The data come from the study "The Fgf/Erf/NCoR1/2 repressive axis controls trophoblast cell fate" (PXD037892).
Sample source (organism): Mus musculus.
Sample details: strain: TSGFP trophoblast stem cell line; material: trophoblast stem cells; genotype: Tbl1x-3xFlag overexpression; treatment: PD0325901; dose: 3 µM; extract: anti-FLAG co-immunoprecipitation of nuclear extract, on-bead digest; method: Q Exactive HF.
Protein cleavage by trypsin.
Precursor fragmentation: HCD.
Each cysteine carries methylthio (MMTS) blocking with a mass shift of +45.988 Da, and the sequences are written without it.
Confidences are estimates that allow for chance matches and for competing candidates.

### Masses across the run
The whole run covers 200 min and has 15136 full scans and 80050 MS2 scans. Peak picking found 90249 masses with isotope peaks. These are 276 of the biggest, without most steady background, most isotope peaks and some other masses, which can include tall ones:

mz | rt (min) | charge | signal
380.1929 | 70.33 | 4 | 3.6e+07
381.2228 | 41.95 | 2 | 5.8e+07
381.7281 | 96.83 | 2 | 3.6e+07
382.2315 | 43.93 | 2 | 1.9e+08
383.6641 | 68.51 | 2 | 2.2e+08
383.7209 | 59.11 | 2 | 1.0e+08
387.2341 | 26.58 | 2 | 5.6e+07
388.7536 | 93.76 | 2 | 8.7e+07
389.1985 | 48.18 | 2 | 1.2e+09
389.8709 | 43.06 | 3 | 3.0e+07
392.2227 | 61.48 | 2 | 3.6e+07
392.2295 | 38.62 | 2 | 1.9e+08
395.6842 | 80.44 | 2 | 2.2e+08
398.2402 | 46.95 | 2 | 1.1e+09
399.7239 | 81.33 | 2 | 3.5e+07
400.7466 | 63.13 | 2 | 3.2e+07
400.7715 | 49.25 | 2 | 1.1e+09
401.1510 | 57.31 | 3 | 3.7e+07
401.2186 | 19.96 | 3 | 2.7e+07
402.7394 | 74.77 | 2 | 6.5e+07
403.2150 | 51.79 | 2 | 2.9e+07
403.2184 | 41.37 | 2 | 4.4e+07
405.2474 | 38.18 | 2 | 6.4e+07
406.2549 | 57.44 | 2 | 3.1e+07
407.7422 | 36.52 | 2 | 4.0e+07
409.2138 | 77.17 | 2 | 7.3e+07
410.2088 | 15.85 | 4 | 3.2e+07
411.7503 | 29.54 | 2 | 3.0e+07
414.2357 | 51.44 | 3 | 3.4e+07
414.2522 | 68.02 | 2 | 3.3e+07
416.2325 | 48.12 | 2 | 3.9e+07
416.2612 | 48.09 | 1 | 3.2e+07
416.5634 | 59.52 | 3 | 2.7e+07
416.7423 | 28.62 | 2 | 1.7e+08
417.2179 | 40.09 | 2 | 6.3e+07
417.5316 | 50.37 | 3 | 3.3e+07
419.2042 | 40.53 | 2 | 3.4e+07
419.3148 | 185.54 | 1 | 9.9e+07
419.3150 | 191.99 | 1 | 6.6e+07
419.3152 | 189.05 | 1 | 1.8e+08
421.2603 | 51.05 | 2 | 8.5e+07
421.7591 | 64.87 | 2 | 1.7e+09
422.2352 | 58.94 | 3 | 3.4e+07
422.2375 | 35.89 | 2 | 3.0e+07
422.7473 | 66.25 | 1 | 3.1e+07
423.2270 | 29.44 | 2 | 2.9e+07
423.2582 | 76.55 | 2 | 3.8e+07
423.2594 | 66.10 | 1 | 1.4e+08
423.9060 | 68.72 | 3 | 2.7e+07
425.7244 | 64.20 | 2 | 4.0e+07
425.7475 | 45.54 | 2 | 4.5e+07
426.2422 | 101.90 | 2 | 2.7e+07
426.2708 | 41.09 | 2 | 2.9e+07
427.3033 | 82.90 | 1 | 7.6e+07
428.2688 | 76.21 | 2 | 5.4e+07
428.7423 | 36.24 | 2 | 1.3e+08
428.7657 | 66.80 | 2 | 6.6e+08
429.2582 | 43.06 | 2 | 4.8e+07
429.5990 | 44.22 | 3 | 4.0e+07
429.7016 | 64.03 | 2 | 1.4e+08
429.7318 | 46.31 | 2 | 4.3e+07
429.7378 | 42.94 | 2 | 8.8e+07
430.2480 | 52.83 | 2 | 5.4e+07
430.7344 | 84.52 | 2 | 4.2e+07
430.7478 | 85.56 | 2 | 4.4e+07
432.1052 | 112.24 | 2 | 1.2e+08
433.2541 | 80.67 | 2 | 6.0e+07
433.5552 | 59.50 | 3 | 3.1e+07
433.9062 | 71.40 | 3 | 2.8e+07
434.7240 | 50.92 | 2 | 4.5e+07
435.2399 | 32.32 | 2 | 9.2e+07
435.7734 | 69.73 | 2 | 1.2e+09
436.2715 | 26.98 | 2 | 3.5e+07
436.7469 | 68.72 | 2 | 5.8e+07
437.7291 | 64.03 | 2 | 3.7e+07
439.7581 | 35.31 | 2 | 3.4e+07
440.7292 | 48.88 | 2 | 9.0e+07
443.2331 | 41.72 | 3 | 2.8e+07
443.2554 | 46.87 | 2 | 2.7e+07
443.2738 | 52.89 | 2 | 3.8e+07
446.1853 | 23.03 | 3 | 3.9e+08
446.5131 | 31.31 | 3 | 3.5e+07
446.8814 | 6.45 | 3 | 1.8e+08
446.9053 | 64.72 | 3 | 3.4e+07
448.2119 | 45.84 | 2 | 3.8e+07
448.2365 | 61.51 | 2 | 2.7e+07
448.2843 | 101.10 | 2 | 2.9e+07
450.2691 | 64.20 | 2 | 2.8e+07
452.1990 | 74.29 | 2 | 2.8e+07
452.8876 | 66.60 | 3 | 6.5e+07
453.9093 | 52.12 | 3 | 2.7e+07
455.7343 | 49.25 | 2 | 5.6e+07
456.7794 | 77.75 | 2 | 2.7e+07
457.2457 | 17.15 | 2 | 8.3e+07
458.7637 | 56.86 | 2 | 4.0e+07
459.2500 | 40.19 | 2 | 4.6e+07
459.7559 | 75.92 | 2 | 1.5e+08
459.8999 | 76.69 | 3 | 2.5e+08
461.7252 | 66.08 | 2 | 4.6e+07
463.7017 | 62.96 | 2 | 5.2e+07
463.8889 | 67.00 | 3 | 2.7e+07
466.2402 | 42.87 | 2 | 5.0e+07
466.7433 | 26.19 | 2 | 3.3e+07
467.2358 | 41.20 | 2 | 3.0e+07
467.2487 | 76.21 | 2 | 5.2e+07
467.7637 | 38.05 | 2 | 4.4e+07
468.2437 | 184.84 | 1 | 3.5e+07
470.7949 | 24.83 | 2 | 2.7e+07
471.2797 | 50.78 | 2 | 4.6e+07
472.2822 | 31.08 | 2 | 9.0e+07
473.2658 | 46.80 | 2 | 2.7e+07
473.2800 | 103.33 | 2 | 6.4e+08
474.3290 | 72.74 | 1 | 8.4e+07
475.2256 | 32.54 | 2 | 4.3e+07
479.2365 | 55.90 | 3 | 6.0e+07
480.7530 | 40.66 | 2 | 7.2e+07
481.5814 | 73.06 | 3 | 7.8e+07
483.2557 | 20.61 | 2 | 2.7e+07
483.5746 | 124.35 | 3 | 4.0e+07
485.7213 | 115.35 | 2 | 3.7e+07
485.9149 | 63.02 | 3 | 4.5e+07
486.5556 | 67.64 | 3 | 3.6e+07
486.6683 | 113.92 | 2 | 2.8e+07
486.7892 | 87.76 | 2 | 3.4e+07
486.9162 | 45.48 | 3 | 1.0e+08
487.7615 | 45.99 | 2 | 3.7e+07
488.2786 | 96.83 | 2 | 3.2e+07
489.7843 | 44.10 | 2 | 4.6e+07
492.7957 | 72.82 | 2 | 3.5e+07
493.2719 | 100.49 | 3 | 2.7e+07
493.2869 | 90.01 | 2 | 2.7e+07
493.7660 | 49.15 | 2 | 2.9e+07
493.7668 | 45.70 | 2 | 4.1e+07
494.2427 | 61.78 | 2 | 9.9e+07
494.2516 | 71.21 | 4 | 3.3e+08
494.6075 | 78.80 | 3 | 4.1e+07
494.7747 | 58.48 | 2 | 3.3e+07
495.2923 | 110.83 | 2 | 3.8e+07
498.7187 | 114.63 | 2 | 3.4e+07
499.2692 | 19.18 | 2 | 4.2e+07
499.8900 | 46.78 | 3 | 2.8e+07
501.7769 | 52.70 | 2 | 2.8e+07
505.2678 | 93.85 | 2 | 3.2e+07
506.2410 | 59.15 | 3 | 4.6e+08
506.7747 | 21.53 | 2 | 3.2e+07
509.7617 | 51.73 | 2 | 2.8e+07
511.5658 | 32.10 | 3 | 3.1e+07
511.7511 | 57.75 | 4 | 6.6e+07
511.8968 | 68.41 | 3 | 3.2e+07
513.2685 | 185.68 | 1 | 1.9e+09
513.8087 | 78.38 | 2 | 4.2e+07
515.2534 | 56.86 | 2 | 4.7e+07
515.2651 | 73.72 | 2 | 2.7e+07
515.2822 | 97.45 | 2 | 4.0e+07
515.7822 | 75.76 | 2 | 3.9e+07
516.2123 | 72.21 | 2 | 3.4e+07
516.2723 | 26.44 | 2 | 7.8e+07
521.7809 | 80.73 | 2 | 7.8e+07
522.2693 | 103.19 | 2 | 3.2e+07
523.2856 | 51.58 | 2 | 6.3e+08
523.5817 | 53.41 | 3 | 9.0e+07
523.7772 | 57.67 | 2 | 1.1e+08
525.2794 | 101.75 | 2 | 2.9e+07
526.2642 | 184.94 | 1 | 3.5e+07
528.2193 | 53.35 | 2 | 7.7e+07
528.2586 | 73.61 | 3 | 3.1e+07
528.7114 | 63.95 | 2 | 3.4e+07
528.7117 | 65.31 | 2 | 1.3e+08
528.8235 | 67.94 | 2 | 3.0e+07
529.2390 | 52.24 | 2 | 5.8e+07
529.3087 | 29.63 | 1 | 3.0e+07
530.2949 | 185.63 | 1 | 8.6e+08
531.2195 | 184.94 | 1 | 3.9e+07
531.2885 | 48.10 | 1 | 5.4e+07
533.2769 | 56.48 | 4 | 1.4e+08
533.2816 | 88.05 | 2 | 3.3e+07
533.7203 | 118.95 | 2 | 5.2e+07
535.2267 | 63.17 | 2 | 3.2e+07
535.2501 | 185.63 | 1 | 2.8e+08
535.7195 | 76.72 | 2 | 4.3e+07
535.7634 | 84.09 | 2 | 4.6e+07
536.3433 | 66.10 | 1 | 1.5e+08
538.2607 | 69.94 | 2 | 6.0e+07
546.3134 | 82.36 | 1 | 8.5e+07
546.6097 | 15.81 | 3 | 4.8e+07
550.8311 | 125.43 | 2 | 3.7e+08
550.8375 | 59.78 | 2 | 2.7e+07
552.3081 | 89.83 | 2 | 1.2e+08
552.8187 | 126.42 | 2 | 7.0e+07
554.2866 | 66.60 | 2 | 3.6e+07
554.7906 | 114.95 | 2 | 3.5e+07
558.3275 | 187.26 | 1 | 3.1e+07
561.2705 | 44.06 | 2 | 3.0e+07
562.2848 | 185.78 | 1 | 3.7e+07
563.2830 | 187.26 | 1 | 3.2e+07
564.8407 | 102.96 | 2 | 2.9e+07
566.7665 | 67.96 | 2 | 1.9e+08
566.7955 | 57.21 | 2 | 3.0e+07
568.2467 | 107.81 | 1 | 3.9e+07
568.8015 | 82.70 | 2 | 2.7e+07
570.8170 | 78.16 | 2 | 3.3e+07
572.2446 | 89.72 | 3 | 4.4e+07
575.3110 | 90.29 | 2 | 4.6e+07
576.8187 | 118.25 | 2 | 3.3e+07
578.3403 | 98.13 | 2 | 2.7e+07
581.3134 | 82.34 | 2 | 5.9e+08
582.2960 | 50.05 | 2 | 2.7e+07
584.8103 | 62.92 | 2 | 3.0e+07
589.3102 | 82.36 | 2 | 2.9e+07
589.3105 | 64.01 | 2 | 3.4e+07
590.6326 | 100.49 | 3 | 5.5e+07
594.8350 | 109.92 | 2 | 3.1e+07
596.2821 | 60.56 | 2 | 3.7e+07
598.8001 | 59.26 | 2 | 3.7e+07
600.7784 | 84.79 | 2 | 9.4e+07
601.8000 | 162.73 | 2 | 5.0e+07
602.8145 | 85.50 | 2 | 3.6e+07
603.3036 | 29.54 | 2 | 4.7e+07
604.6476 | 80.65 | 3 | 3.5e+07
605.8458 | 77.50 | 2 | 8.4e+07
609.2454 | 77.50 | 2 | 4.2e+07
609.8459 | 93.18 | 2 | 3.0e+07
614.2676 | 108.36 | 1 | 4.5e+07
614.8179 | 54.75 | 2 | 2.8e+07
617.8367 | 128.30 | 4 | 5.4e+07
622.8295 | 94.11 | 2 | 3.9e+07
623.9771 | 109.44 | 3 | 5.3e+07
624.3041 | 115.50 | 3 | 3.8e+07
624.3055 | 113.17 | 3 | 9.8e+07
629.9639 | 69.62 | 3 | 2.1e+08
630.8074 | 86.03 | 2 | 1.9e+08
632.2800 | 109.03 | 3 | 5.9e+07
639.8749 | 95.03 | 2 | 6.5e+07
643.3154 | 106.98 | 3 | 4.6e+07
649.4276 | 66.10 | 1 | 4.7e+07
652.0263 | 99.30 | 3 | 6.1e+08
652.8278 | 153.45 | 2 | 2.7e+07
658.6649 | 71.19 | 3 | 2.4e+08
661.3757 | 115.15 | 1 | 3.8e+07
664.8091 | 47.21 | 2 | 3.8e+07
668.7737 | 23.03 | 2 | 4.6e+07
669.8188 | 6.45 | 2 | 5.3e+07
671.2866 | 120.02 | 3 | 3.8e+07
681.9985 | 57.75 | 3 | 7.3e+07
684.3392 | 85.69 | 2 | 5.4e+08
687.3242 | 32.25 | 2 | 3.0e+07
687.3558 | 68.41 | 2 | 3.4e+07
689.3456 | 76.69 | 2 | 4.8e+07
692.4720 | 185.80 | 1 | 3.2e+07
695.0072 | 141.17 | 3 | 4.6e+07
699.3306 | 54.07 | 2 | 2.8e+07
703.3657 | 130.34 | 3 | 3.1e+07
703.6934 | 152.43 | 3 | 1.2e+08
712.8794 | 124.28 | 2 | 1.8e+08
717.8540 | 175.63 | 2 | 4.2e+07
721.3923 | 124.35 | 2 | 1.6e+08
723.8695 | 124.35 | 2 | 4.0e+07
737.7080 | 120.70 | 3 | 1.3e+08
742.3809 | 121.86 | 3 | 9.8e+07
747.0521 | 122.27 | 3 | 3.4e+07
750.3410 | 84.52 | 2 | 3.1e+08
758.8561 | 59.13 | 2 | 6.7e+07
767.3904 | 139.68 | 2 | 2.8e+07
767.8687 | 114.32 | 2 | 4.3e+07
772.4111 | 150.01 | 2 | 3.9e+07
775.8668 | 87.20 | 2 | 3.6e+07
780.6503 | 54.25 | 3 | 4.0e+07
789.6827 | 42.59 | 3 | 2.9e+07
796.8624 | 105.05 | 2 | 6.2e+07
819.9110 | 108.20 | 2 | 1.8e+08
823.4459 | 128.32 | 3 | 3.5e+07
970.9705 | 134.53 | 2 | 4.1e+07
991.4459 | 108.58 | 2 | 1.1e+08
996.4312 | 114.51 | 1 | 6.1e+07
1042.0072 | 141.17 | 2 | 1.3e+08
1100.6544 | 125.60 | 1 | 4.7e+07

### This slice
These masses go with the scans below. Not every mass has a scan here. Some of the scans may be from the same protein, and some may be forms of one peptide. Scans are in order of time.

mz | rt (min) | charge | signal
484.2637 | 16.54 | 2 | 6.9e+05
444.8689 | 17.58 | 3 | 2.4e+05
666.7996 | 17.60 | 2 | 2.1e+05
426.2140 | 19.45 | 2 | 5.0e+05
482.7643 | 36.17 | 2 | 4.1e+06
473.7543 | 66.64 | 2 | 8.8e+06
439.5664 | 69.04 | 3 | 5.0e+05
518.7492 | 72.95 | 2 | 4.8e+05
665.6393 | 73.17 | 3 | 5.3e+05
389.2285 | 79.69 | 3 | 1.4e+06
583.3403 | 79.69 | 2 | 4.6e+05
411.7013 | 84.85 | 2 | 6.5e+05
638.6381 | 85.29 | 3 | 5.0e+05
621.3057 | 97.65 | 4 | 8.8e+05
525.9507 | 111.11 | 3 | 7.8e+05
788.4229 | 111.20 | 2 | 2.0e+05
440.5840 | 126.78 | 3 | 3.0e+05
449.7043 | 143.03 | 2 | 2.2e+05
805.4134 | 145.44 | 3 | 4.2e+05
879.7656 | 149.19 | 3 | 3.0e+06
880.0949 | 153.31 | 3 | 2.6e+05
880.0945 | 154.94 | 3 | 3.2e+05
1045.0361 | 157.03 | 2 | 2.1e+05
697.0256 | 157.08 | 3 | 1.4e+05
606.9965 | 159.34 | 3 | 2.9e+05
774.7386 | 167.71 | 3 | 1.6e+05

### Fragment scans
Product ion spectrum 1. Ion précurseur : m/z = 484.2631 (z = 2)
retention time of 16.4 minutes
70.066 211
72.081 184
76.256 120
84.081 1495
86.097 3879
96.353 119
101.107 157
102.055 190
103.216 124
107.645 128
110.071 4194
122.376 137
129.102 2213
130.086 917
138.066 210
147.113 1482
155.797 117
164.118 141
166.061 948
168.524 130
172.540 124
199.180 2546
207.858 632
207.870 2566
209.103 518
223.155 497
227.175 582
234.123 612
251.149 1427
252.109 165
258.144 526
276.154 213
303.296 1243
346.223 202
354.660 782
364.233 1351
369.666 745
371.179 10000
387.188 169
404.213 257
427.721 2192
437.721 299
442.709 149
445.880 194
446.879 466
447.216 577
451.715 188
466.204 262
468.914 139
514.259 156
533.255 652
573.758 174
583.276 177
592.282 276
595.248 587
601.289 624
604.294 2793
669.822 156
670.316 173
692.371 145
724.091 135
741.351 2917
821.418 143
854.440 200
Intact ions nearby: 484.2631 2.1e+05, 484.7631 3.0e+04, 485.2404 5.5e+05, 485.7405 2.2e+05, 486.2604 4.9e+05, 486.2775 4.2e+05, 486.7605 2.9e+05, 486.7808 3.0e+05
Marked peaks: y1 at 147.11; y2 at 276.15; y3 at 404.21; y4 at 533.26; y5 at 604.29; y6 at 741.35; y6++ at 371.18; y7 at 854.44; y7++ at 427.72; b2 at 227.18; b3 at 364.23; b6 at 692.37; b7 at 821.42; y1-H2O at 129.10; y1-NH3 at 130.09; y2-H2O at 258.14; y3-NH3 at 387.19; b3-H2O at 346.22; a2 at 199.18; internal-HA at 209.10; internal-LH-CO at 223.16; internal-LH at 251.15; internal-HAEQ at 466.20; imm K-NH3 at 84.08; imm L/I at 86.10; imm K at 101.11; imm E at 102.06; imm H at 110.07
Likeliest peptide: ILHAEQEK, probability 99%

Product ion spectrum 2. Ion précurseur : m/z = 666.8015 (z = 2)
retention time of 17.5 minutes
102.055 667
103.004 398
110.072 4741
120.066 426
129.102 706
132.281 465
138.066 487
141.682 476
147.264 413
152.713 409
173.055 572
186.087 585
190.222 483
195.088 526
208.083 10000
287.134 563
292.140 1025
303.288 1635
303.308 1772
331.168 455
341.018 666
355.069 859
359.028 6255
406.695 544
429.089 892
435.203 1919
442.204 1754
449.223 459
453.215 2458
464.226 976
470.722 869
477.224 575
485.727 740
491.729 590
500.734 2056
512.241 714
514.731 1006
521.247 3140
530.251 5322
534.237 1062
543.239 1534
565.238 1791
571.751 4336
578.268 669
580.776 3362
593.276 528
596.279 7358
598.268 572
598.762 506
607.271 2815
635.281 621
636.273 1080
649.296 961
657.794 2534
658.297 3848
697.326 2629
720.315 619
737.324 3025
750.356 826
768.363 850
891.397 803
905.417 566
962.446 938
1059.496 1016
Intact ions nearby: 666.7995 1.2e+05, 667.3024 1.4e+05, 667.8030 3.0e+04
Marked peaks: y1 at 120.07; y5 at 442.20; y7 at 596.28; y8 at 697.33; y9 at 768.36; y10 at 905.42; y10++ at 453.22; y11 at 962.45; y12 at 1059.50; y12++ at 530.25; y13++ at 580.78; b2 at 173.06; b6 at 565.24; b7 at 636.27; b8 at 737.32; b10 at 891.40; b11++ at 514.73; b12++ at 543.24; b13++ at 571.75; b14++ at 607.27; y1-H2O at 102.06; y4-H2O at 287.13; y7-H2O at 578.27; y9-H2O at 750.36; y12-H2O++ at 521.25; b12-H2O++ at 534.24; b14-H2O++ at 598.27; precursor-H2O++ at 657.79; internal-GGA at 186.09; internal-GH at 195.09; internal-PGH at 292.14; internal-PGHAT at 464.23; internal-PGHGGA at 477.22; imm H at 110.07; precursor-H2O++ M+1 at 658.30
Likeliest peptide: GDTPGHATPGHGGAT, probability 99%

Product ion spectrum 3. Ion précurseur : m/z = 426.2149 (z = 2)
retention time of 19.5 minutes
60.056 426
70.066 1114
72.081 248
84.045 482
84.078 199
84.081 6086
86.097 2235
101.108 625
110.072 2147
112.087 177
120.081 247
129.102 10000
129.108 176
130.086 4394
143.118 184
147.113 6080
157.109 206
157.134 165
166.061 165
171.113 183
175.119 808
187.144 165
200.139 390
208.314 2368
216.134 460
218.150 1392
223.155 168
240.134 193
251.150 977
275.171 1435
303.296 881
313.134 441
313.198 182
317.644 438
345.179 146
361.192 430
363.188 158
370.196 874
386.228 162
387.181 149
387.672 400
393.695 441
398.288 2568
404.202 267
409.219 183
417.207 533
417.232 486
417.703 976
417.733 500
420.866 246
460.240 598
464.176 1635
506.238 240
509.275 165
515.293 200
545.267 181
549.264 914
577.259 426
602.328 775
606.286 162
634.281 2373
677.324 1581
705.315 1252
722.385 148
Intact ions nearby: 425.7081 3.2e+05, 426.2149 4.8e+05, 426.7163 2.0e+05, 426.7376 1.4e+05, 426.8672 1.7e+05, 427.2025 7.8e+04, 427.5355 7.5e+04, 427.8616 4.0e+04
Marked peaks: y1 at 147.11; y2 at 218.15; y3 at 275.17; b4 at 464.18; b5 at 577.26; b6 at 634.28; b6++ at 317.64; b7 at 705.32; y1-H2O at 129.10; y1-NH3 at 130.09; y2-H2O at 200.14; a5 at 549.26; a6 at 606.29; a7 at 677.32; precursor-H2O++ at 417.21; precursor-NH3++ at 417.70; imm K-NH3 at 84.08; imm L/I at 86.10; imm K at 101.11; imm R-NH3 at 112.09
Likeliest peptide: RTGCIGAK, probability 90%

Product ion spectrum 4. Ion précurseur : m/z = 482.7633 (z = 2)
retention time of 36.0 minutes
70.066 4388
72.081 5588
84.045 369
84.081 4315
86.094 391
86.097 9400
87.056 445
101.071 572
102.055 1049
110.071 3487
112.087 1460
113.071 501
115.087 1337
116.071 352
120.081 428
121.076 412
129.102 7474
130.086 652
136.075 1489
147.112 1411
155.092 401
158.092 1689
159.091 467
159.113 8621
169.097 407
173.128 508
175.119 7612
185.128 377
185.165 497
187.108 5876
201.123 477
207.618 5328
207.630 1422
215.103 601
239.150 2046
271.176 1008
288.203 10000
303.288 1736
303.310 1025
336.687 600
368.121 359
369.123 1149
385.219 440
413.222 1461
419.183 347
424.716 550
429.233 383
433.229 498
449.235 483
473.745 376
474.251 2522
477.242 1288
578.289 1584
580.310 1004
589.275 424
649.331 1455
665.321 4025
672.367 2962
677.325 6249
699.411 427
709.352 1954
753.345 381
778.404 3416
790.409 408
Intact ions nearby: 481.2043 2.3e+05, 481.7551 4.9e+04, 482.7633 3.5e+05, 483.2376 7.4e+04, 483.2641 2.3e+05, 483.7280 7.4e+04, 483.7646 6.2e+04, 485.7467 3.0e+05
Marked peaks: y1 at 175.12; y2 at 288.20; y4 at 580.31; y5 at 709.35; y6++ at 433.23; b3 at 385.22; b5 at 677.33; b6 at 790.41; y1-NH3 at 158.09; y2-NH3 at 271.18; y6-NH3++ at 424.72; b2-NH3 at 239.15; a5 at 649.33; precursor-NH3++ at 474.25; imm V at 72.08; imm E-H2O at 84.05; imm L/I at 86.10; imm E at 102.06; imm R-NH3 at 112.09; imm Y at 136.08
Likeliest peptide: VREYELR, probability 75% or something else, probability 25%

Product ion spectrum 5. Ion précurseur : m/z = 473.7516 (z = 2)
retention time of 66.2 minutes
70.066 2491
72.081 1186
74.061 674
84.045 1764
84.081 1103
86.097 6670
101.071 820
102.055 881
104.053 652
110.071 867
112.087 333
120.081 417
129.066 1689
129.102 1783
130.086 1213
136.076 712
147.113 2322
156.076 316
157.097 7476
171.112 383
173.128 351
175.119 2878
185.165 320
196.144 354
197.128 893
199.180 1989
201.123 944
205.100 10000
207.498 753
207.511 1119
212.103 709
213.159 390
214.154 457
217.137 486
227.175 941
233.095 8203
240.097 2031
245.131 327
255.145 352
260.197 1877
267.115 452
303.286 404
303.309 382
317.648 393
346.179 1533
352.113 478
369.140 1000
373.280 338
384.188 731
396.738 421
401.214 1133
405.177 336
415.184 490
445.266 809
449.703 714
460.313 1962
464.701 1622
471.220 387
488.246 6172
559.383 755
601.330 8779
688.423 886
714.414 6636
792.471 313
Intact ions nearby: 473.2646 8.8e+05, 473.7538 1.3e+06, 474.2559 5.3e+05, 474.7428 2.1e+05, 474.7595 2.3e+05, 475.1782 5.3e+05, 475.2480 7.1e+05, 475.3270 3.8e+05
Marked peaks: y1 at 175.12; y3 at 401.21; y4 at 488.25; y5 at 601.33; y6 at 714.41; b2 at 233.10; b3 at 346.18; y3-NH3 at 384.19; y4-NH3 at 471.22; a1 at 74.06; a2 at 205.10; internal-IS-CO at 173.13; internal-II-CO at 199.18; internal-IS at 201.12; internal-MI-CO at 217.14; internal-II at 227.18; internal-MI at 245.13; imm P at 70.07; imm E-H2O at 84.05; imm L/I at 86.10; imm E at 102.06; imm M at 104.05; imm R-NH3 at 112.09
Likeliest peptide: TMIISPER, probability 90%

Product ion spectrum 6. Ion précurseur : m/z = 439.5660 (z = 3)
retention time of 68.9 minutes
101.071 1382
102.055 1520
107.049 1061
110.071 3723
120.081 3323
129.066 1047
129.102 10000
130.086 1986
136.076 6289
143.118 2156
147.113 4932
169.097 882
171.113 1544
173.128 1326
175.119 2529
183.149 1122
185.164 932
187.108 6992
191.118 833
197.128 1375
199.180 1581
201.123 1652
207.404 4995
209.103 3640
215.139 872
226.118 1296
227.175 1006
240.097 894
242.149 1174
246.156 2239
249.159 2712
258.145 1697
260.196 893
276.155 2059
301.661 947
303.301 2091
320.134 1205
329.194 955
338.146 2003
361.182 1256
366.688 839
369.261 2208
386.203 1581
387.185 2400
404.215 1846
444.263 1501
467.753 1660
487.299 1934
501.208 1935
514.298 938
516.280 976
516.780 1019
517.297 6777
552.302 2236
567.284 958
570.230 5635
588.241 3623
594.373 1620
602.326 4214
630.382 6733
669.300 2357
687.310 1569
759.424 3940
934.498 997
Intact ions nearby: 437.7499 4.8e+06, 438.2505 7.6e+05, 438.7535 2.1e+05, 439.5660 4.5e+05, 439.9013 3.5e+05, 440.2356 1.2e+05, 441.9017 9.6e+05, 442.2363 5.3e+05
Marked peaks: y1 at 147.11; y2 at 276.16; y3 at 404.22; y4 at 517.30; y5 at 630.38; b2 at 209.10; b3 at 338.15; b4 at 501.21; b5 at 588.24; b6 at 687.31; y1-H2O at 129.10; y1-NH3 at 130.09; y2-H2O at 258.15; y3-H2O at 386.20; y3-NH3 at 387.19; b3-H2O at 320.13; b5-H2O at 570.23; b6-H2O at 669.30; internal-SV-H2O at 169.10; internal-SV at 187.11; internal-IL-CO at 199.18; internal-IL at 227.18; internal-LQ at 242.15; imm Q at 101.07; imm E at 102.06; imm H at 110.07; imm Y at 136.08
Likeliest peptide: HAEYSVILQEK, probability 99%

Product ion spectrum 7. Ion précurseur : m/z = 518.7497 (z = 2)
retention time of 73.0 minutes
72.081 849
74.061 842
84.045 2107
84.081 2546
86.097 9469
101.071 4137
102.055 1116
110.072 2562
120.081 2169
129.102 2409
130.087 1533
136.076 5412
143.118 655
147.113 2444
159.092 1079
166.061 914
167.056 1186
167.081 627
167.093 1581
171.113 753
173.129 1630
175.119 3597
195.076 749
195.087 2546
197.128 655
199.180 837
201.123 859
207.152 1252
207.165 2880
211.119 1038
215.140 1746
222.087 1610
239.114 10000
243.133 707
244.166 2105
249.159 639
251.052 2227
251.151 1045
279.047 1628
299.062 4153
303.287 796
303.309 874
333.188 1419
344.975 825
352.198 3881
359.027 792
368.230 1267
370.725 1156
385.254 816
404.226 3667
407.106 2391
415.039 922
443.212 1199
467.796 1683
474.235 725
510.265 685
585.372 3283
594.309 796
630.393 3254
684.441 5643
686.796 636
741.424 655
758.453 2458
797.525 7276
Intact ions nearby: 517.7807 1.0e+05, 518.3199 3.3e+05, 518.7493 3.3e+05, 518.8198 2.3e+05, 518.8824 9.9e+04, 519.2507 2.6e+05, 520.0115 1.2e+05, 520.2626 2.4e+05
Marked peaks: y1 at 175.12; y3 at 333.19; y4 at 404.23; y6 at 630.39; y7 at 758.45; b2 at 279.05; b3 at 407.11; y7-NH3 at 741.42; y7-H2O++ at 370.73; a2 at 251.05; imm E-H2O at 84.05; imm L/I at 86.10; imm Q at 101.07; imm E at 102.06
Likeliest peptide: CEQLLASAR, probability 95%
Another precursor seems to contribute: THLVSIPLR (2+, m/z 518.32): b2 at 239.11; b3 at 352.20; y3 at 385.25; y5 at 585.37; y6 at 684.44; y7 at 797.53

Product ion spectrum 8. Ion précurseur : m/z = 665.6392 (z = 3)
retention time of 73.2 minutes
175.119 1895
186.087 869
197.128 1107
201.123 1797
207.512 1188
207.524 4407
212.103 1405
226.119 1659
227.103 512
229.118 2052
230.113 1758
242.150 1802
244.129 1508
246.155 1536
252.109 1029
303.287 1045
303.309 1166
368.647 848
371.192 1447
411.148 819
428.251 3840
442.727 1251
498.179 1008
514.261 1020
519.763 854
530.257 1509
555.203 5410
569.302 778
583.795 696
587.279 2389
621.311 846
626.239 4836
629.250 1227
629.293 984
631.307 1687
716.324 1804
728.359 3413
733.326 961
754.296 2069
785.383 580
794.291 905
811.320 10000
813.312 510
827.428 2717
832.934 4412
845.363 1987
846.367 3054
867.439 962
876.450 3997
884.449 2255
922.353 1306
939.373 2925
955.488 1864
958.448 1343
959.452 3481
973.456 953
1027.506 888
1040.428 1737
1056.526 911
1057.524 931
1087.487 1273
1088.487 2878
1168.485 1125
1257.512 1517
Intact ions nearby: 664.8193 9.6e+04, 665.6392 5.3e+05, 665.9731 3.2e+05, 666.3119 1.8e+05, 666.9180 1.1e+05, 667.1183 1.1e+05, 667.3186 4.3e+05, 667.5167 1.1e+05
Marked peaks: y1 at 175.12; y3 at 411.15; y4 at 498.18; y5 at 555.20; y6 at 626.24; y7 at 754.30; y8 at 811.32; y9 at 939.37; y10 at 1040.43; y12 at 1168.49; b5 at 514.26; b6 at 629.29; b7 at 728.36; b8 at 827.43; b9 at 884.45; b9++ at 442.73; b10 at 955.49; b11 at 1056.53; b13++ at 621.31; y7-H2O++ at 368.65; y8-NH3 at 794.29; y9-NH3 at 922.35; b11-H2O++ at 519.76; b12-H2O++ at 583.80; internal-QG at 186.09; internal-TQ-H2O at 212.10; internal-TQ at 230.11; internal-DVVG at 371.19; b11 M+1 at 1057.52
Likeliest peptide: DGNKVDVVGATQGQAGSCSR, probability 99%

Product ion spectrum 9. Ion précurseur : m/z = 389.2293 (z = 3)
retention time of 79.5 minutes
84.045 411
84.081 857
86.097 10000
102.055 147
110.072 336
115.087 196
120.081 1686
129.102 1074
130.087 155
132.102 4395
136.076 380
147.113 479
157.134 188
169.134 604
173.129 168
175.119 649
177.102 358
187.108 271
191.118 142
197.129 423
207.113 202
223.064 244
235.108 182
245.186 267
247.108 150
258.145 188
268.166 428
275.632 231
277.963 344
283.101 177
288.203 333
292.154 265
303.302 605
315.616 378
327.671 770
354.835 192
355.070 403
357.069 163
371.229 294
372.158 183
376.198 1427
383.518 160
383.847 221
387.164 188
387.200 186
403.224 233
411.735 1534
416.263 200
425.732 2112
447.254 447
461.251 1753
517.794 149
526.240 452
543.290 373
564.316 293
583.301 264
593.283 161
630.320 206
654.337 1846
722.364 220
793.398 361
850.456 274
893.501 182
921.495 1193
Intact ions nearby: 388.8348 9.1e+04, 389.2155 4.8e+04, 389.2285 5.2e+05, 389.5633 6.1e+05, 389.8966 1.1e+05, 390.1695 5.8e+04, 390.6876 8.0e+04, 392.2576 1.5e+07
Marked peaks: y1 at 132.10; y2 at 245.19; b5 at 583.30; b5++ at 292.15; b6 at 654.34; b6++ at 327.67; b7++ at 376.20; b8 at 850.46; b8++ at 425.73; b9 at 921.50; b9++ at 461.25; b10++ at 517.79; a9 at 893.50; internal-PV-CO at 169.13; internal-PV at 197.13; internal-APV at 268.17; internal-PGYHA at 526.24; imm K-NH3 at 84.08; imm L/I at 86.10; imm H at 110.07; imm Y at 136.08
Likeliest peptide: KPGYHAPVALL, probability 99%

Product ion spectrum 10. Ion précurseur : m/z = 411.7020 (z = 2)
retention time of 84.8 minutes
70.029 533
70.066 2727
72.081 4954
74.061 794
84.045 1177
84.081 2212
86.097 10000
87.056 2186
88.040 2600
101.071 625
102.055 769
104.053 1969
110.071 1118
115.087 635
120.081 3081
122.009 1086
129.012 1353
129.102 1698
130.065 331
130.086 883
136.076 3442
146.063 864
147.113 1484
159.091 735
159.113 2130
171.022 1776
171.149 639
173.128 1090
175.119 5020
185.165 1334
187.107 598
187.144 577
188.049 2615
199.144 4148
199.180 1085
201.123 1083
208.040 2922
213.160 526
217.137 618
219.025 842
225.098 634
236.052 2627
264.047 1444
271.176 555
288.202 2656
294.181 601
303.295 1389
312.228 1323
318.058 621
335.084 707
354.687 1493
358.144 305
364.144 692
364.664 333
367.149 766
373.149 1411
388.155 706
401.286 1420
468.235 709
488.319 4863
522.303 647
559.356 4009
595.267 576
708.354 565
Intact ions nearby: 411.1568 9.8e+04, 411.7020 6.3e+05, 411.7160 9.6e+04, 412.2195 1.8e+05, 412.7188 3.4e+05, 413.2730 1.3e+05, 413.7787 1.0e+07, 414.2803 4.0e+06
Marked peaks: y1 at 175.12; y2 at 288.20; y3 at 401.29; y4 at 488.32; y5 at 559.36; y6 at 708.35; b2 at 264.05; b3 at 335.08; y2-NH3 at 271.18; b3-NH3 at 318.06; a1 at 87.06; a2 at 236.05; imm L/I at 86.10
Likeliest peptide: NCASLLR, probability 99%

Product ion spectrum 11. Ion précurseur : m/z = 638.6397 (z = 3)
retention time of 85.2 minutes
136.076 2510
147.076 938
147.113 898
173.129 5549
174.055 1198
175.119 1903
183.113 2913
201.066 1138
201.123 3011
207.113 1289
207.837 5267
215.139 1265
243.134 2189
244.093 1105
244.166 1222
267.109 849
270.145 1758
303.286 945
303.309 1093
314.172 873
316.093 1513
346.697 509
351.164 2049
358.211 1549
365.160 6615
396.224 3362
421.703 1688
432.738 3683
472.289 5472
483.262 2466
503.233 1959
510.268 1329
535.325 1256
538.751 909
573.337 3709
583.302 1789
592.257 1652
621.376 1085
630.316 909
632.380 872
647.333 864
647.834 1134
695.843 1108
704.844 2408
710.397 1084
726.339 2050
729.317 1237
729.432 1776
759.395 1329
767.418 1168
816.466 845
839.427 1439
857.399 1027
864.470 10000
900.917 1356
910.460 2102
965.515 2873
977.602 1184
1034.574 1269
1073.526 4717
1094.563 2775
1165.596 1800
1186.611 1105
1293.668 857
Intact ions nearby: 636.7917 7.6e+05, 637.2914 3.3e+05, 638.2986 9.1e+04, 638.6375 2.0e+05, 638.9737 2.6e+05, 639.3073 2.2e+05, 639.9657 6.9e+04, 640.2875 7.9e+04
Marked peaks: y1 at 175.12; y4 at 472.29; y5 at 573.34; y6 at 710.40; y7 at 767.42; y8 at 864.47; y8++ at 432.74; y9 at 965.52; y9++ at 483.26; y10 at 1094.56; y11 at 1165.60; y11++ at 583.30; y12 at 1293.67; y12++ at 647.33; y13++ at 704.84; y15++ at 857.40; y16++ at 900.92; b2 at 201.12; y3-NH3 at 358.21; y6-H2O++ at 346.70; y13-H2O++ at 695.84; b2-H2O at 183.11; b3-H2O at 270.15; a2 at 173.13; internal-DQ at 244.09; y12++ M+1 at 647.83
Likeliest peptide: LSSW(+31.99)DQAETPGHTPSLR, probability 90%

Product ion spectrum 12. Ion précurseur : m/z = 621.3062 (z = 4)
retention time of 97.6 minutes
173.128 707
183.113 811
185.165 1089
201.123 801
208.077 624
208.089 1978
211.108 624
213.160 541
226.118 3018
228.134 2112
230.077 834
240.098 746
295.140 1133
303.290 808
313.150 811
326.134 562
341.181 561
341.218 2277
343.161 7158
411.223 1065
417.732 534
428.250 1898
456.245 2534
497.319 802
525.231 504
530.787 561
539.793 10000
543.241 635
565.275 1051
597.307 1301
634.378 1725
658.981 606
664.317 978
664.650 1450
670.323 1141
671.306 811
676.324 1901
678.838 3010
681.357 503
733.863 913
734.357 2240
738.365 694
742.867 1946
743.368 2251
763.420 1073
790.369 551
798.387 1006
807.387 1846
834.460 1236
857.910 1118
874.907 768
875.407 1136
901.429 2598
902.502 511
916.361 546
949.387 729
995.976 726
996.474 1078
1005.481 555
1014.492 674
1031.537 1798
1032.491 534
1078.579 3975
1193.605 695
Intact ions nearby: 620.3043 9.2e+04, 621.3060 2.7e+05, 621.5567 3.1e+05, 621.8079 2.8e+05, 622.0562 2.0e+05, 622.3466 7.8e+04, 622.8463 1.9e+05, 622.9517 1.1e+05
Marked peaks: y3 at 341.22; y4 at 497.32; y5 at 634.38; y6 at 763.42; y7 at 834.46; y7++ at 417.73; y9 at 1078.58; y9++ at 539.79; y10 at 1193.61; y10++ at 597.31; y11++ at 678.84; y12++ at 742.87; y13++ at 807.39; y14++ at 857.91; y15++ at 901.43; y17+++ at 676.32; y20+++ at 790.37; b2 at 228.13; b3 at 343.16; b4 at 456.25; b6 at 681.36; y9-H2O++ at 530.79; y11-NH3++ at 670.32; y12-H2O++ at 733.86; y12-NH3++ at 734.36; y13-H2O++ at 798.39; b2-NH3 at 211.11; b3-NH3 at 326.13; a4 at 428.25; internal-PQ at 226.12; internal-ND at 230.08; internal-PQS-H2O at 295.14; internal-PQS at 313.15; internal-PQSTE at 543.24; internal-PFAEHR at 738.37; y12++ M+1 at 743.37
Likeliest peptide: LNDIPQSTEQYDPFAEHRPPK, probability 99%

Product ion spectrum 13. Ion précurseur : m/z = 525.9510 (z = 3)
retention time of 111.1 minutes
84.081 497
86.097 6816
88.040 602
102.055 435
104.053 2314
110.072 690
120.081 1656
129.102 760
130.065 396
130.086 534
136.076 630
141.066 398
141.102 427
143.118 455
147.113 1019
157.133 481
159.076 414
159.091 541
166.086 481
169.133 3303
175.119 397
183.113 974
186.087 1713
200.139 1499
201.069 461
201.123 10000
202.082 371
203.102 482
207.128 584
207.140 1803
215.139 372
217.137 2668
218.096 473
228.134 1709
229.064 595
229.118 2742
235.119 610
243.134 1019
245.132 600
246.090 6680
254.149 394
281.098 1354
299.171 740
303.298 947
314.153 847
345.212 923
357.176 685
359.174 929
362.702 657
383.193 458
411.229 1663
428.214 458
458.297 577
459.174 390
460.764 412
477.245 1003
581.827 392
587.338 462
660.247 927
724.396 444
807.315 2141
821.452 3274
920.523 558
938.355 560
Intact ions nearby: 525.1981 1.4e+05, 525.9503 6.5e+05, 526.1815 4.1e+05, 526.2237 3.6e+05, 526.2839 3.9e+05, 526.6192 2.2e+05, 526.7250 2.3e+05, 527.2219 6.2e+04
Marked peaks: y1 at 147.11; y3 at 345.21; y4 at 458.30; y5 at 587.34; y6 at 724.40; y6++ at 362.70; y7 at 821.45; y7++ at 411.23; y8 at 920.52; y8++ at 460.76; y10++ at 581.83; b2 at 229.12; y1-H2O at 129.10; y1-NH3 at 130.09; a1 at 88.04; a2 at 201.12; internal-LAN at 299.17; internal-NLE at 357.18; internal-ANLE at 428.21; internal-PHEL at 477.25; imm K-NH3 at 84.08; imm L/I at 86.10; imm E at 102.06; imm H at 110.07
Likeliest peptide: DLANLEVPHELPTK, probability 99%
Another precursor seems to contribute: LMFSNCYK (2+, m/z 526.22): b2 at 245.13; y3 at 459.17; y5 at 660.25; y6 at 807.32; y7 at 938.36

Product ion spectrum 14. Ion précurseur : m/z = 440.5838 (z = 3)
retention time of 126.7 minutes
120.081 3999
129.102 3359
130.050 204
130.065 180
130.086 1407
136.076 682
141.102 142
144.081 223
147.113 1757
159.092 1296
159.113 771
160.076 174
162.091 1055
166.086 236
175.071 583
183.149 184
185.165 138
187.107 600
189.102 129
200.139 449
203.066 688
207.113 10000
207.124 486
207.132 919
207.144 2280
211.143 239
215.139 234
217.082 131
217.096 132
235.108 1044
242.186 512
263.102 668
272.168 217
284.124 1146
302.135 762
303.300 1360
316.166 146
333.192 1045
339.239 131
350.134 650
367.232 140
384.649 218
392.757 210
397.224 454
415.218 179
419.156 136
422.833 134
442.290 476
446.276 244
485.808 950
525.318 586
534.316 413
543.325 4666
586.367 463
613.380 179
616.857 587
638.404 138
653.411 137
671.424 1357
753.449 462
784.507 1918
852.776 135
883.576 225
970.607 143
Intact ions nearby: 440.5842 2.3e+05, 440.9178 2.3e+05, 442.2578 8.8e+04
Marked peaks: y1 at 147.11; y2 at 333.19; y3 at 446.28; y4 at 543.33; y4++ at 272.17; y5 at 671.42; y6 at 784.51; y6++ at 392.76; y7 at 883.58; y7++ at 442.29; y8 at 970.61; y8++ at 485.81; y10++ at 616.86; b2 at 235.11; b3 at 350.13; y1-H2O at 129.10; y1-NH3 at 130.09; y2-NH3 at 316.17; y4-H2O at 525.32; y9-H2O++ at 534.32; b2-H2O at 217.10; b4-H2O at 419.16; a2 at 207.11; internal-SV-CO at 159.11; internal-DS-CO at 175.07; internal-PL-CO at 183.15; internal-SV at 187.11; internal-DS at 203.07; internal-PL at 211.14; internal-LK at 242.19; internal-FD at 263.10; internal-DSV-H2O at 284.12; internal-DSV at 302.14; internal-LKP at 339.24; internal-PLW at 397.22; internal-DSVL at 415.22; imm F at 120.08; imm W at 159.09
Likeliest peptide: SFDSVLKPLWK, probability 99%

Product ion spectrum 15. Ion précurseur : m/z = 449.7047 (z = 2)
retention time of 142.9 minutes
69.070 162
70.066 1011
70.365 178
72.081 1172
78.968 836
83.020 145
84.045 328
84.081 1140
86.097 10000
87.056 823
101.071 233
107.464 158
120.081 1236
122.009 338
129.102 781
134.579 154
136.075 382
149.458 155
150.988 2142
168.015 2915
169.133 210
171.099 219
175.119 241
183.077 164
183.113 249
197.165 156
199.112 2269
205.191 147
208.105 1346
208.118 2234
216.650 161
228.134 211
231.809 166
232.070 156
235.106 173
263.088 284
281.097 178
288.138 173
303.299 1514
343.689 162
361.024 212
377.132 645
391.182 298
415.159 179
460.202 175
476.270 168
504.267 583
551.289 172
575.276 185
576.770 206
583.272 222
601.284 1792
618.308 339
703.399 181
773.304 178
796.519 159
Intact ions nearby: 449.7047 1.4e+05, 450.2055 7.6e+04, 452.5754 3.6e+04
Marked peaks: y1 at 168.02; y2 at 281.10; b3 at 391.18; b4 at 504.27; b5 at 618.31; y2-H2O at 263.09; y3-H2O at 377.13; b5-NH3 at 601.28; a4 at 476.27; imm K-NH3 at 84.08; imm L/I at 86.10; imm N at 87.06
Likeliest peptide: KLCLNIC, probability 90%

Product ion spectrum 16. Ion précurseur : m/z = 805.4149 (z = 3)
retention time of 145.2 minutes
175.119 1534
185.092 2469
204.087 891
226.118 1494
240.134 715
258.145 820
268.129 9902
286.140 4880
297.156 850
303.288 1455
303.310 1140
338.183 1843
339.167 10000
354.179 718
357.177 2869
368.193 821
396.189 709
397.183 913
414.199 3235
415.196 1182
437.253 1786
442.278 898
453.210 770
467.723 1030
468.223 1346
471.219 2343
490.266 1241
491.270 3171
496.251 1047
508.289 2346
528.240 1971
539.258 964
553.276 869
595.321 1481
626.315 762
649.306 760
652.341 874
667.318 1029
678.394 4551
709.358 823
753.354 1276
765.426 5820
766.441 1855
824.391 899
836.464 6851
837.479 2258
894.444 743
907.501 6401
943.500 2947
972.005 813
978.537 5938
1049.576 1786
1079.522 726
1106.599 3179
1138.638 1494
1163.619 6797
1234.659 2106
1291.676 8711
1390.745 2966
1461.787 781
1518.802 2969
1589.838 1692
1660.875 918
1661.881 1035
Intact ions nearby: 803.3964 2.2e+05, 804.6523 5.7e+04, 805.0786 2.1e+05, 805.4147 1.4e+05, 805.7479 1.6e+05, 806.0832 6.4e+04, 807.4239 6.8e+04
Marked peaks: none
Likeliest peptide: unknown

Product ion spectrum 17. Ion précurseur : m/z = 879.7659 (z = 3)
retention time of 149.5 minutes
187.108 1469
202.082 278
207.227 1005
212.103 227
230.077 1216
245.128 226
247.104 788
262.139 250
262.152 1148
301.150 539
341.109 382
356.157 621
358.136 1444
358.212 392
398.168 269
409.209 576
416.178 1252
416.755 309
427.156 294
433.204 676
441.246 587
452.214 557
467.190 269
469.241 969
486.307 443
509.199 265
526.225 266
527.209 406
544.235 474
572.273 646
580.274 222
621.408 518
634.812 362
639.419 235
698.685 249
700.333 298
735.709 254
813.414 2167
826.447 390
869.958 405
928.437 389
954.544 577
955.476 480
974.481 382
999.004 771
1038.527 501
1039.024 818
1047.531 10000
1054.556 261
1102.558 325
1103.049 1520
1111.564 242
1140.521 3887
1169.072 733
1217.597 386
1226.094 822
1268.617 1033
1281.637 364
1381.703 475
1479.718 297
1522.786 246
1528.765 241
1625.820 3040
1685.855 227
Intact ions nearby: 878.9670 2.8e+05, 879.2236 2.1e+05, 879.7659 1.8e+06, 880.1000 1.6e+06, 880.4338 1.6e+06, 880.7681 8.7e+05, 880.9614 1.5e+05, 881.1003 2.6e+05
Marked peaks: y2 at 262.14; y3 at 409.21; y4 at 572.27; y5 at 700.33; y6 at 813.41; y7 at 928.44; y9 at 1140.52; y10 at 1268.62; y10++ at 634.81; y11 at 1381.70; y12 at 1528.77; y13 at 1625.82; y14++ at 869.96; y17++ at 999.00; y18++ at 1047.53; y19++ at 1111.56; y20++ at 1169.07; y21++ at 1226.09; b2 at 187.11; b3 at 301.15; b4 at 416.18; b5 at 544.24; y18-H2O++ at 1038.53; y18-NH3++ at 1039.02; y19-H2O++ at 1102.56; y19-NH3++ at 1103.05; b4-H2O at 398.17; b5-H2O at 526.23; b5-NH3 at 527.21; internal-ND-CO at 202.08; internal-ND at 230.08; internal-PF at 245.13; internal-PSGN at 356.16; internal-NDQ at 358.14; internal-LPF at 358.21; internal-PSGNL at 469.24; internal-PFLK at 486.31
Likeliest peptide: SVNDQPSGNLPFLKPDDIQYFDK, probability 99%

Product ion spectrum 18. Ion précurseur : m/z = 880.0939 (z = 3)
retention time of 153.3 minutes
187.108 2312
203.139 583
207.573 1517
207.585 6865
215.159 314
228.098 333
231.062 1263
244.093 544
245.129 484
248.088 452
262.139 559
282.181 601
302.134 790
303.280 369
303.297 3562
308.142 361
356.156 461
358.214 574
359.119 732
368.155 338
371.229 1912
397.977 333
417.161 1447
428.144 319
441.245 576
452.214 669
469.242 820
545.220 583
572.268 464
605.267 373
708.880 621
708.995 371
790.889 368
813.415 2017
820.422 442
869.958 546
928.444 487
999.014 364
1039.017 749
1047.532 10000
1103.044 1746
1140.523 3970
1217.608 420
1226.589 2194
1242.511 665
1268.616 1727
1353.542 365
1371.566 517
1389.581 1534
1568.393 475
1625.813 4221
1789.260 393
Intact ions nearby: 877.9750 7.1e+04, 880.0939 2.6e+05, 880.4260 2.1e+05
Compared with scan 17, the neutral mass is about 0.98 Da heavier. Recurring here: that scan's y6, y7, y9, y10, y13, y14++, y17++ and y18++. Moved by the same mass, divided by the ion's charge: scan 17's b3 to 302.13, b4 to 417.16, b5 to 545.22, y21++ to 1226.59.
Marked peaks: y2 at 262.14; y4 at 572.27; y6 at 813.42; y7 at 928.44; y9 at 1140.52; y10 at 1268.62; y13 at 1625.81; y14++ at 869.96; y17++ at 999.01; y18++ at 1047.53; y21++ at 1226.59; b2 at 187.11; b3 at 302.13; b4 at 417.16; b5 at 545.22; y18-NH3++ at 1039.02; y19-NH3++ at 1103.04; internal-N(+0.98)D at 231.06; internal-DQ at 244.09; internal-PF at 245.13; internal-PSGN at 356.16; internal-LPF at 358.21; internal-N(+0.98)DQ at 359.12; internal-PSGNL at 469.24
Likeliest peptide: SVN(+0.98)DQPSGNLPFLKPDDIQYFDK, probability 99%

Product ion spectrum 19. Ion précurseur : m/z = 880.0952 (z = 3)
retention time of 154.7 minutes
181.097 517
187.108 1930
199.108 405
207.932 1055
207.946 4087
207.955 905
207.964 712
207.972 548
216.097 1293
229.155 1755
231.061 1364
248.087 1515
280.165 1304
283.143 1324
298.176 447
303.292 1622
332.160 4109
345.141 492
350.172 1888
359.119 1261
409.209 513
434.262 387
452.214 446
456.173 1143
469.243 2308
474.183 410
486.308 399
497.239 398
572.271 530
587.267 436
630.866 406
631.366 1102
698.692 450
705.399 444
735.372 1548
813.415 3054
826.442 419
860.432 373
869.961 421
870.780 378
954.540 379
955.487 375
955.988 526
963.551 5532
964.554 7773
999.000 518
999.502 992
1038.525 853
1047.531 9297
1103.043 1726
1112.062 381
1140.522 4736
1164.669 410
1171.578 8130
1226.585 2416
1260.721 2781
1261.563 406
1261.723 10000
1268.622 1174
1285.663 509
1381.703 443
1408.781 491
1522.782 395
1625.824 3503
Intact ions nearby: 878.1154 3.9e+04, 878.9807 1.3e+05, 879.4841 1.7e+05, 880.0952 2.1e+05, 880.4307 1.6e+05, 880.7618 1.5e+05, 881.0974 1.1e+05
The same precursor as scan 18. A modification may sit on another residue here, which would move the fragments between the two sites. Shared peaks include that scan's y6, y9, y10, y13, y14++, y17++, y18++ and y21++.
Marked peaks: y3 at 409.21; y4 at 572.27; y6 at 813.42; y9 at 1140.52; y10 at 1268.62; y11 at 1381.70; y13 at 1625.82; y14++ at 869.96; y16++ at 955.49; y17++ at 999.00; y18++ at 1047.53; y19++ at 1112.06; y21++ at 1226.59; b2 at 187.11; y18-H2O++ at 1038.53; y19-H2O++ at 1103.04; b3-H2O at 283.14; internal-NDQ(+0.98) at 359.12; internal-NDQ(+0.98)P at 456.17; internal-PSGNL at 469.24; internal-PFLK at 486.31; y16++ M+1 at 955.99; y17++ M+1 at 999.50
Likeliest peptide: SVNDQ(+0.98)PSGNLPFLKPDDIQYFDK, probability 50% or SVN(+0.98)DQPSGNLPFLKPDDIQYFDK, probability 40%
The peaks do not settle the modification site.

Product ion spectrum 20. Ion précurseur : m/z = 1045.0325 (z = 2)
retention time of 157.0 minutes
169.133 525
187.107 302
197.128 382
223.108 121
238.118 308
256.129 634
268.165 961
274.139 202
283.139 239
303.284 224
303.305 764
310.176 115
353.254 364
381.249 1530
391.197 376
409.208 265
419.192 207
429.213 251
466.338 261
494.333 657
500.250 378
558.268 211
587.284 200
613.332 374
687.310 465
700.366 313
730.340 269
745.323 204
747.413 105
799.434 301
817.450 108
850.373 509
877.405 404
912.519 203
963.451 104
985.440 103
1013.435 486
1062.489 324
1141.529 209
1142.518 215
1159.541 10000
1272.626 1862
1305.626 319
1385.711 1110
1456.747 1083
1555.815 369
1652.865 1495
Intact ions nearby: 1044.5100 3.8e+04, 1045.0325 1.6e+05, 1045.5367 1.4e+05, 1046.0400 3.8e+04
Marked peaks: y2 at 310.18; y5 at 730.34; y6 at 877.41; y8 at 1062.49; y9 at 1159.54; y10 at 1272.63; y11 at 1385.71; y12 at 1456.75; y13 at 1555.82; y14 at 1652.87; b2 at 187.11; b3 at 274.14; b8 at 817.45; y9-H2O at 1141.53; y9-NH3 at 1142.52; b3-H2O at 256.13; b4-H2O at 419.19; b8-H2O at 799.43; b9-H2O at 912.52; internal-PV-CO at 169.13; internal-PV at 197.13; internal-PVA at 268.17; internal-PGQ at 283.14; internal-PVAL at 381.25; internal-PVALI at 494.33; internal-PGQFQ at 558.27; internal-PGQFQE at 687.31
Likeliest peptide: VSSYPVALIPGQFQEYYK, probability 99%

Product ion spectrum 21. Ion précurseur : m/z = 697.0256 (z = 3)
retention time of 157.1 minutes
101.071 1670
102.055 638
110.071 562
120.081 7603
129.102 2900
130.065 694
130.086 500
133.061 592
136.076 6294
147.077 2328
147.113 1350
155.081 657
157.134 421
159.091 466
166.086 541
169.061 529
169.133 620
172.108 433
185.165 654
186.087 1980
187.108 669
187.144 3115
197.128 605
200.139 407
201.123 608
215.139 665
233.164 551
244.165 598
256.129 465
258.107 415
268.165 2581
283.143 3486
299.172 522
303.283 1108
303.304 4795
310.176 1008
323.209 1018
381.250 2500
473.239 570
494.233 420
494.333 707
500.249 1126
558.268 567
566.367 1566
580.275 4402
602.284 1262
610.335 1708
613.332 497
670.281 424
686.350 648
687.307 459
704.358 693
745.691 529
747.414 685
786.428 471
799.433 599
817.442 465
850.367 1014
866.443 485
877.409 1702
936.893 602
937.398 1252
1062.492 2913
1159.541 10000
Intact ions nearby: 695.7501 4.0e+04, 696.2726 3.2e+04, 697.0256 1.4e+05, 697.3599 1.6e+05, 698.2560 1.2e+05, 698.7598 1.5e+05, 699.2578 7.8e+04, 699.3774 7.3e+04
Same neutral mass as scan 20, in a different charge state and at about the same time. Shared peaks include that scan's b2, b8, y2, y6, y8 and y9.
Marked peaks: y1 at 147.11; y2 at 310.18; y3 at 473.24; y4 at 602.28; y6 at 877.41; y8 at 1062.49; y9 at 1159.54; y9++ at 580.28; b2 at 187.11; b7 at 704.36; b8 at 817.44; y1-H2O at 129.10; y1-NH3 at 130.09; y2-NH3++ at 147.08; y7-H2O++ at 494.23; b3-H2O at 256.13; b7-H2O at 686.35; b8-H2O at 799.43; internal-PG at 155.08; internal-PV-CO at 169.13; internal-GQ at 186.09; internal-PV at 197.13; internal-QE at 258.11; internal-PVA at 268.17; internal-PGQ at 283.14; internal-PVAL at 381.25; internal-PVALI at 494.33; internal-PGQFQ at 558.27; internal-PGQFQE at 687.31; imm Q at 101.07; imm E at 102.06; imm F at 120.08; imm Y at 136.08
Likeliest peptide: VSSYPVALIPGQFQEYYK, probability 99%

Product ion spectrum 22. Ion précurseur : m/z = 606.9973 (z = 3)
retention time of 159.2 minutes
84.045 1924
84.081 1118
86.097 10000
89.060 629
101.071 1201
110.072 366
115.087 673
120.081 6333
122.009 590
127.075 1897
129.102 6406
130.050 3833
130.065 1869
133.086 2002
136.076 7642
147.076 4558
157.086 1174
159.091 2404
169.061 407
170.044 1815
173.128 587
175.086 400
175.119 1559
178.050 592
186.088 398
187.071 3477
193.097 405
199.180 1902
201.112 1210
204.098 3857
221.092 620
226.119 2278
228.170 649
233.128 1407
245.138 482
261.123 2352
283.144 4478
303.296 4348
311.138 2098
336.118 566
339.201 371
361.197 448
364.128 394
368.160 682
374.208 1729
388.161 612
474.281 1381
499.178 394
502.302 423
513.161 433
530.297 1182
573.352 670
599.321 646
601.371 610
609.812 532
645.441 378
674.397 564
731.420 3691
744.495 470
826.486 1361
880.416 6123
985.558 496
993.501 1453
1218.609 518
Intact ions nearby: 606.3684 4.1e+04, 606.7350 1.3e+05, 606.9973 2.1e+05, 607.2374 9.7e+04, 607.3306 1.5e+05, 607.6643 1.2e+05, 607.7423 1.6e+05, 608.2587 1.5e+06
Marked peaks: y1 at 175.12; y2 at 361.20; y3 at 474.28; y4 at 573.35; y5 at 674.40; y6 at 731.42; y7 at 880.42; y8 at 993.50; y10 at 1218.61; y10++ at 609.81; b2 at 228.17; b5 at 601.37; b7 at 826.49; internal-LPQ at 339.20; internal-PYL at 374.21; internal-KPYL at 502.30; internal-PYLPQ at 599.32; imm Q-NH3 at 84.05; imm K-NH3 at 84.08; imm L/I at 86.10; imm Q at 101.07; imm Y at 136.08; imm W at 159.09
Likeliest peptide: VKPYLPQICGTVLWR, probability 99%

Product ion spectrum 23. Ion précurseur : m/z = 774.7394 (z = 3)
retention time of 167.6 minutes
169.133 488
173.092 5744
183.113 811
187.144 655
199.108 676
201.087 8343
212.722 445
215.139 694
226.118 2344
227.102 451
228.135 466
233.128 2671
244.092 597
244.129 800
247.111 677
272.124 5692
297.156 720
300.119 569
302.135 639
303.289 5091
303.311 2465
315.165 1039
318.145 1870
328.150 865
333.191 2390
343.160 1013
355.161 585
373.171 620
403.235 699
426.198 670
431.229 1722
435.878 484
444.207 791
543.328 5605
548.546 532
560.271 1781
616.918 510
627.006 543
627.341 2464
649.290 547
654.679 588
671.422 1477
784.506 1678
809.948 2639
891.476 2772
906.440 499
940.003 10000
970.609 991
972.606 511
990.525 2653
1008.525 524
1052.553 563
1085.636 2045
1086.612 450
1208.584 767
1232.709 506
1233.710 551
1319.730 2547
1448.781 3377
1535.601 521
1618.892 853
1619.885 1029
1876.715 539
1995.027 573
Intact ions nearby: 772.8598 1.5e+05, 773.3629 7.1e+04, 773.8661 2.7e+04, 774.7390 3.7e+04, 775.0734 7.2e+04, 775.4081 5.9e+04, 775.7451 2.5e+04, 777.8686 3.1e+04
Against scan 14, this peptide measures about 1002.47 Da heavier. Shared peaks include scan 14's y2, y4, y5, y6 and y8.
Marked peaks: y2 at 333.19; y4 at 543.33; y5 at 671.42; y6 at 784.51; y8 at 970.61; y9 at 1085.64; y10 at 1232.71; y11 at 1319.73; y12 at 1448.78; y14 at 1618.89; y14++ at 809.95; y15++ at 891.48; y16++ at 940.00; y17++ at 990.53; b2 at 201.09; b3 at 272.12; b4 at 343.16; b5 at 444.21; y19-H2O++ at 1052.55; b5-H2O at 426.20; a2 at 173.09; a3 at 244.13; a4 at 315.17; internal-TP at 199.11; internal-DSV at 302.14; internal-PYG at 318.15; internal-EAAT at 373.17; internal-PYGI at 431.23; internal-PYGIE at 560.27; y10 M+1 at 1233.71; y14 M+1 at 1619.89
Likeliest peptide: AEAATPYGIESFDSVLKPLWK, probability 99%

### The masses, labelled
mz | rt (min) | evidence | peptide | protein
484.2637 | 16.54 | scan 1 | ILHAEQEK | Fkbp15
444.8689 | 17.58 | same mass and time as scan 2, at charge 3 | GDTPGHATPGHGGAT | Sf3b1
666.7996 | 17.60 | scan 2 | GDTPGHATPGHGGAT | Sf3b1
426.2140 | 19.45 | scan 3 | RTGCIGAK | Rpl11
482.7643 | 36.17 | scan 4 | VREYELR (uncertain) | Rpl11, if the peptide is right
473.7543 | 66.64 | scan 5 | TMIISPER | Sf3b1
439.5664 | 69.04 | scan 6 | HAEYSVILQEK | Phf10
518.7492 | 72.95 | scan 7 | CEQLLASAR | Fkbp15
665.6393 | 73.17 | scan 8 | DGNKVDVVGATQGQAGSCSR | Eif4b
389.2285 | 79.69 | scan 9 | KPGYHAPVALL | Sf3b1
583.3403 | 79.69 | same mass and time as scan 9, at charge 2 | KPGYHAPVALL | Sf3b1
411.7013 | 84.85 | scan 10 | NCASLLR | Gatad2b
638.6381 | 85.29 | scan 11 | LSSW(+31.99)DQAETPGHTPSLR | Sf3b1
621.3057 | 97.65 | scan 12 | LNDIPQSTEQYDPFAEHRPPK | Sf3b1
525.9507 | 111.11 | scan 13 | DLANLEVPHELPTK | Gatad2b
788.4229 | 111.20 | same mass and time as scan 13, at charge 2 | DLANLEVPHELPTK | Gatad2b
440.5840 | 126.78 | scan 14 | SFDSVLKPLWK | Sf3b1
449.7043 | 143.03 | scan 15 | KLCLNIC | Rpl11
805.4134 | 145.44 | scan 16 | not assigned | -
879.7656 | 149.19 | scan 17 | SVNDQPSGNLPFLKPDDIQYFDK | Sf3b1
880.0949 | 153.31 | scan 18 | SVN(+0.98)DQPSGNLPFLKPDDIQYFDK | Sf3b1
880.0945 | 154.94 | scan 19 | SVNDQ(+0.98)PSGNLPFLKPDDIQYFDK (site uncertain) | Sf3b1
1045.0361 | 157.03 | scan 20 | VSSYPVALIPGQFQEYYK | Phf10
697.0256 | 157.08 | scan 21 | VSSYPVALIPGQFQEYYK | Phf10
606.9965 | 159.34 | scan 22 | VKPYLPQICGTVLWR | Sf3b1
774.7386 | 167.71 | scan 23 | AEAATPYGIESFDSVLKPLWK | Sf3b1

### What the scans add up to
- Scans 1 and 7: 2 peptides of FK506-binding protein 15 (Fkbp15, Q6P9Q6). These scans cover residues 629-636 and 807-815 of its 1216 residues.
- Scans 2, 5, 9, 11, 12, 14, 17, 18, 19, 22 and 23: 9 peptides of Splicing factor 3B subunit 1 (Sf3b1, Q99NB9). These scans cover residues 81-111, 125-132, 215-231, 271-285, 455-477, 713-733 and 925-939 of its 1304 residues.
- Scans 3 and 15: 2 peptides of Large ribosomal subunit protein uL5 (Rpl11, Q9CXW4). These scans cover residues 19-25 and 147-154 of its 178 residues. Scan 4 may belong here too.
- Scans 6, 20 and 21: 2 peptides of PHD finger protein 10 (Phf10, Q9D8M7). These scans cover residues 157-167 and 249-266 of its 497 residues.
- Scans 10 and 13: 2 peptides of Transcriptional repressor p66-beta (Gatad2b, Q8VHR5). These scans cover residues 53-66 and 409-415 of its 594 residues.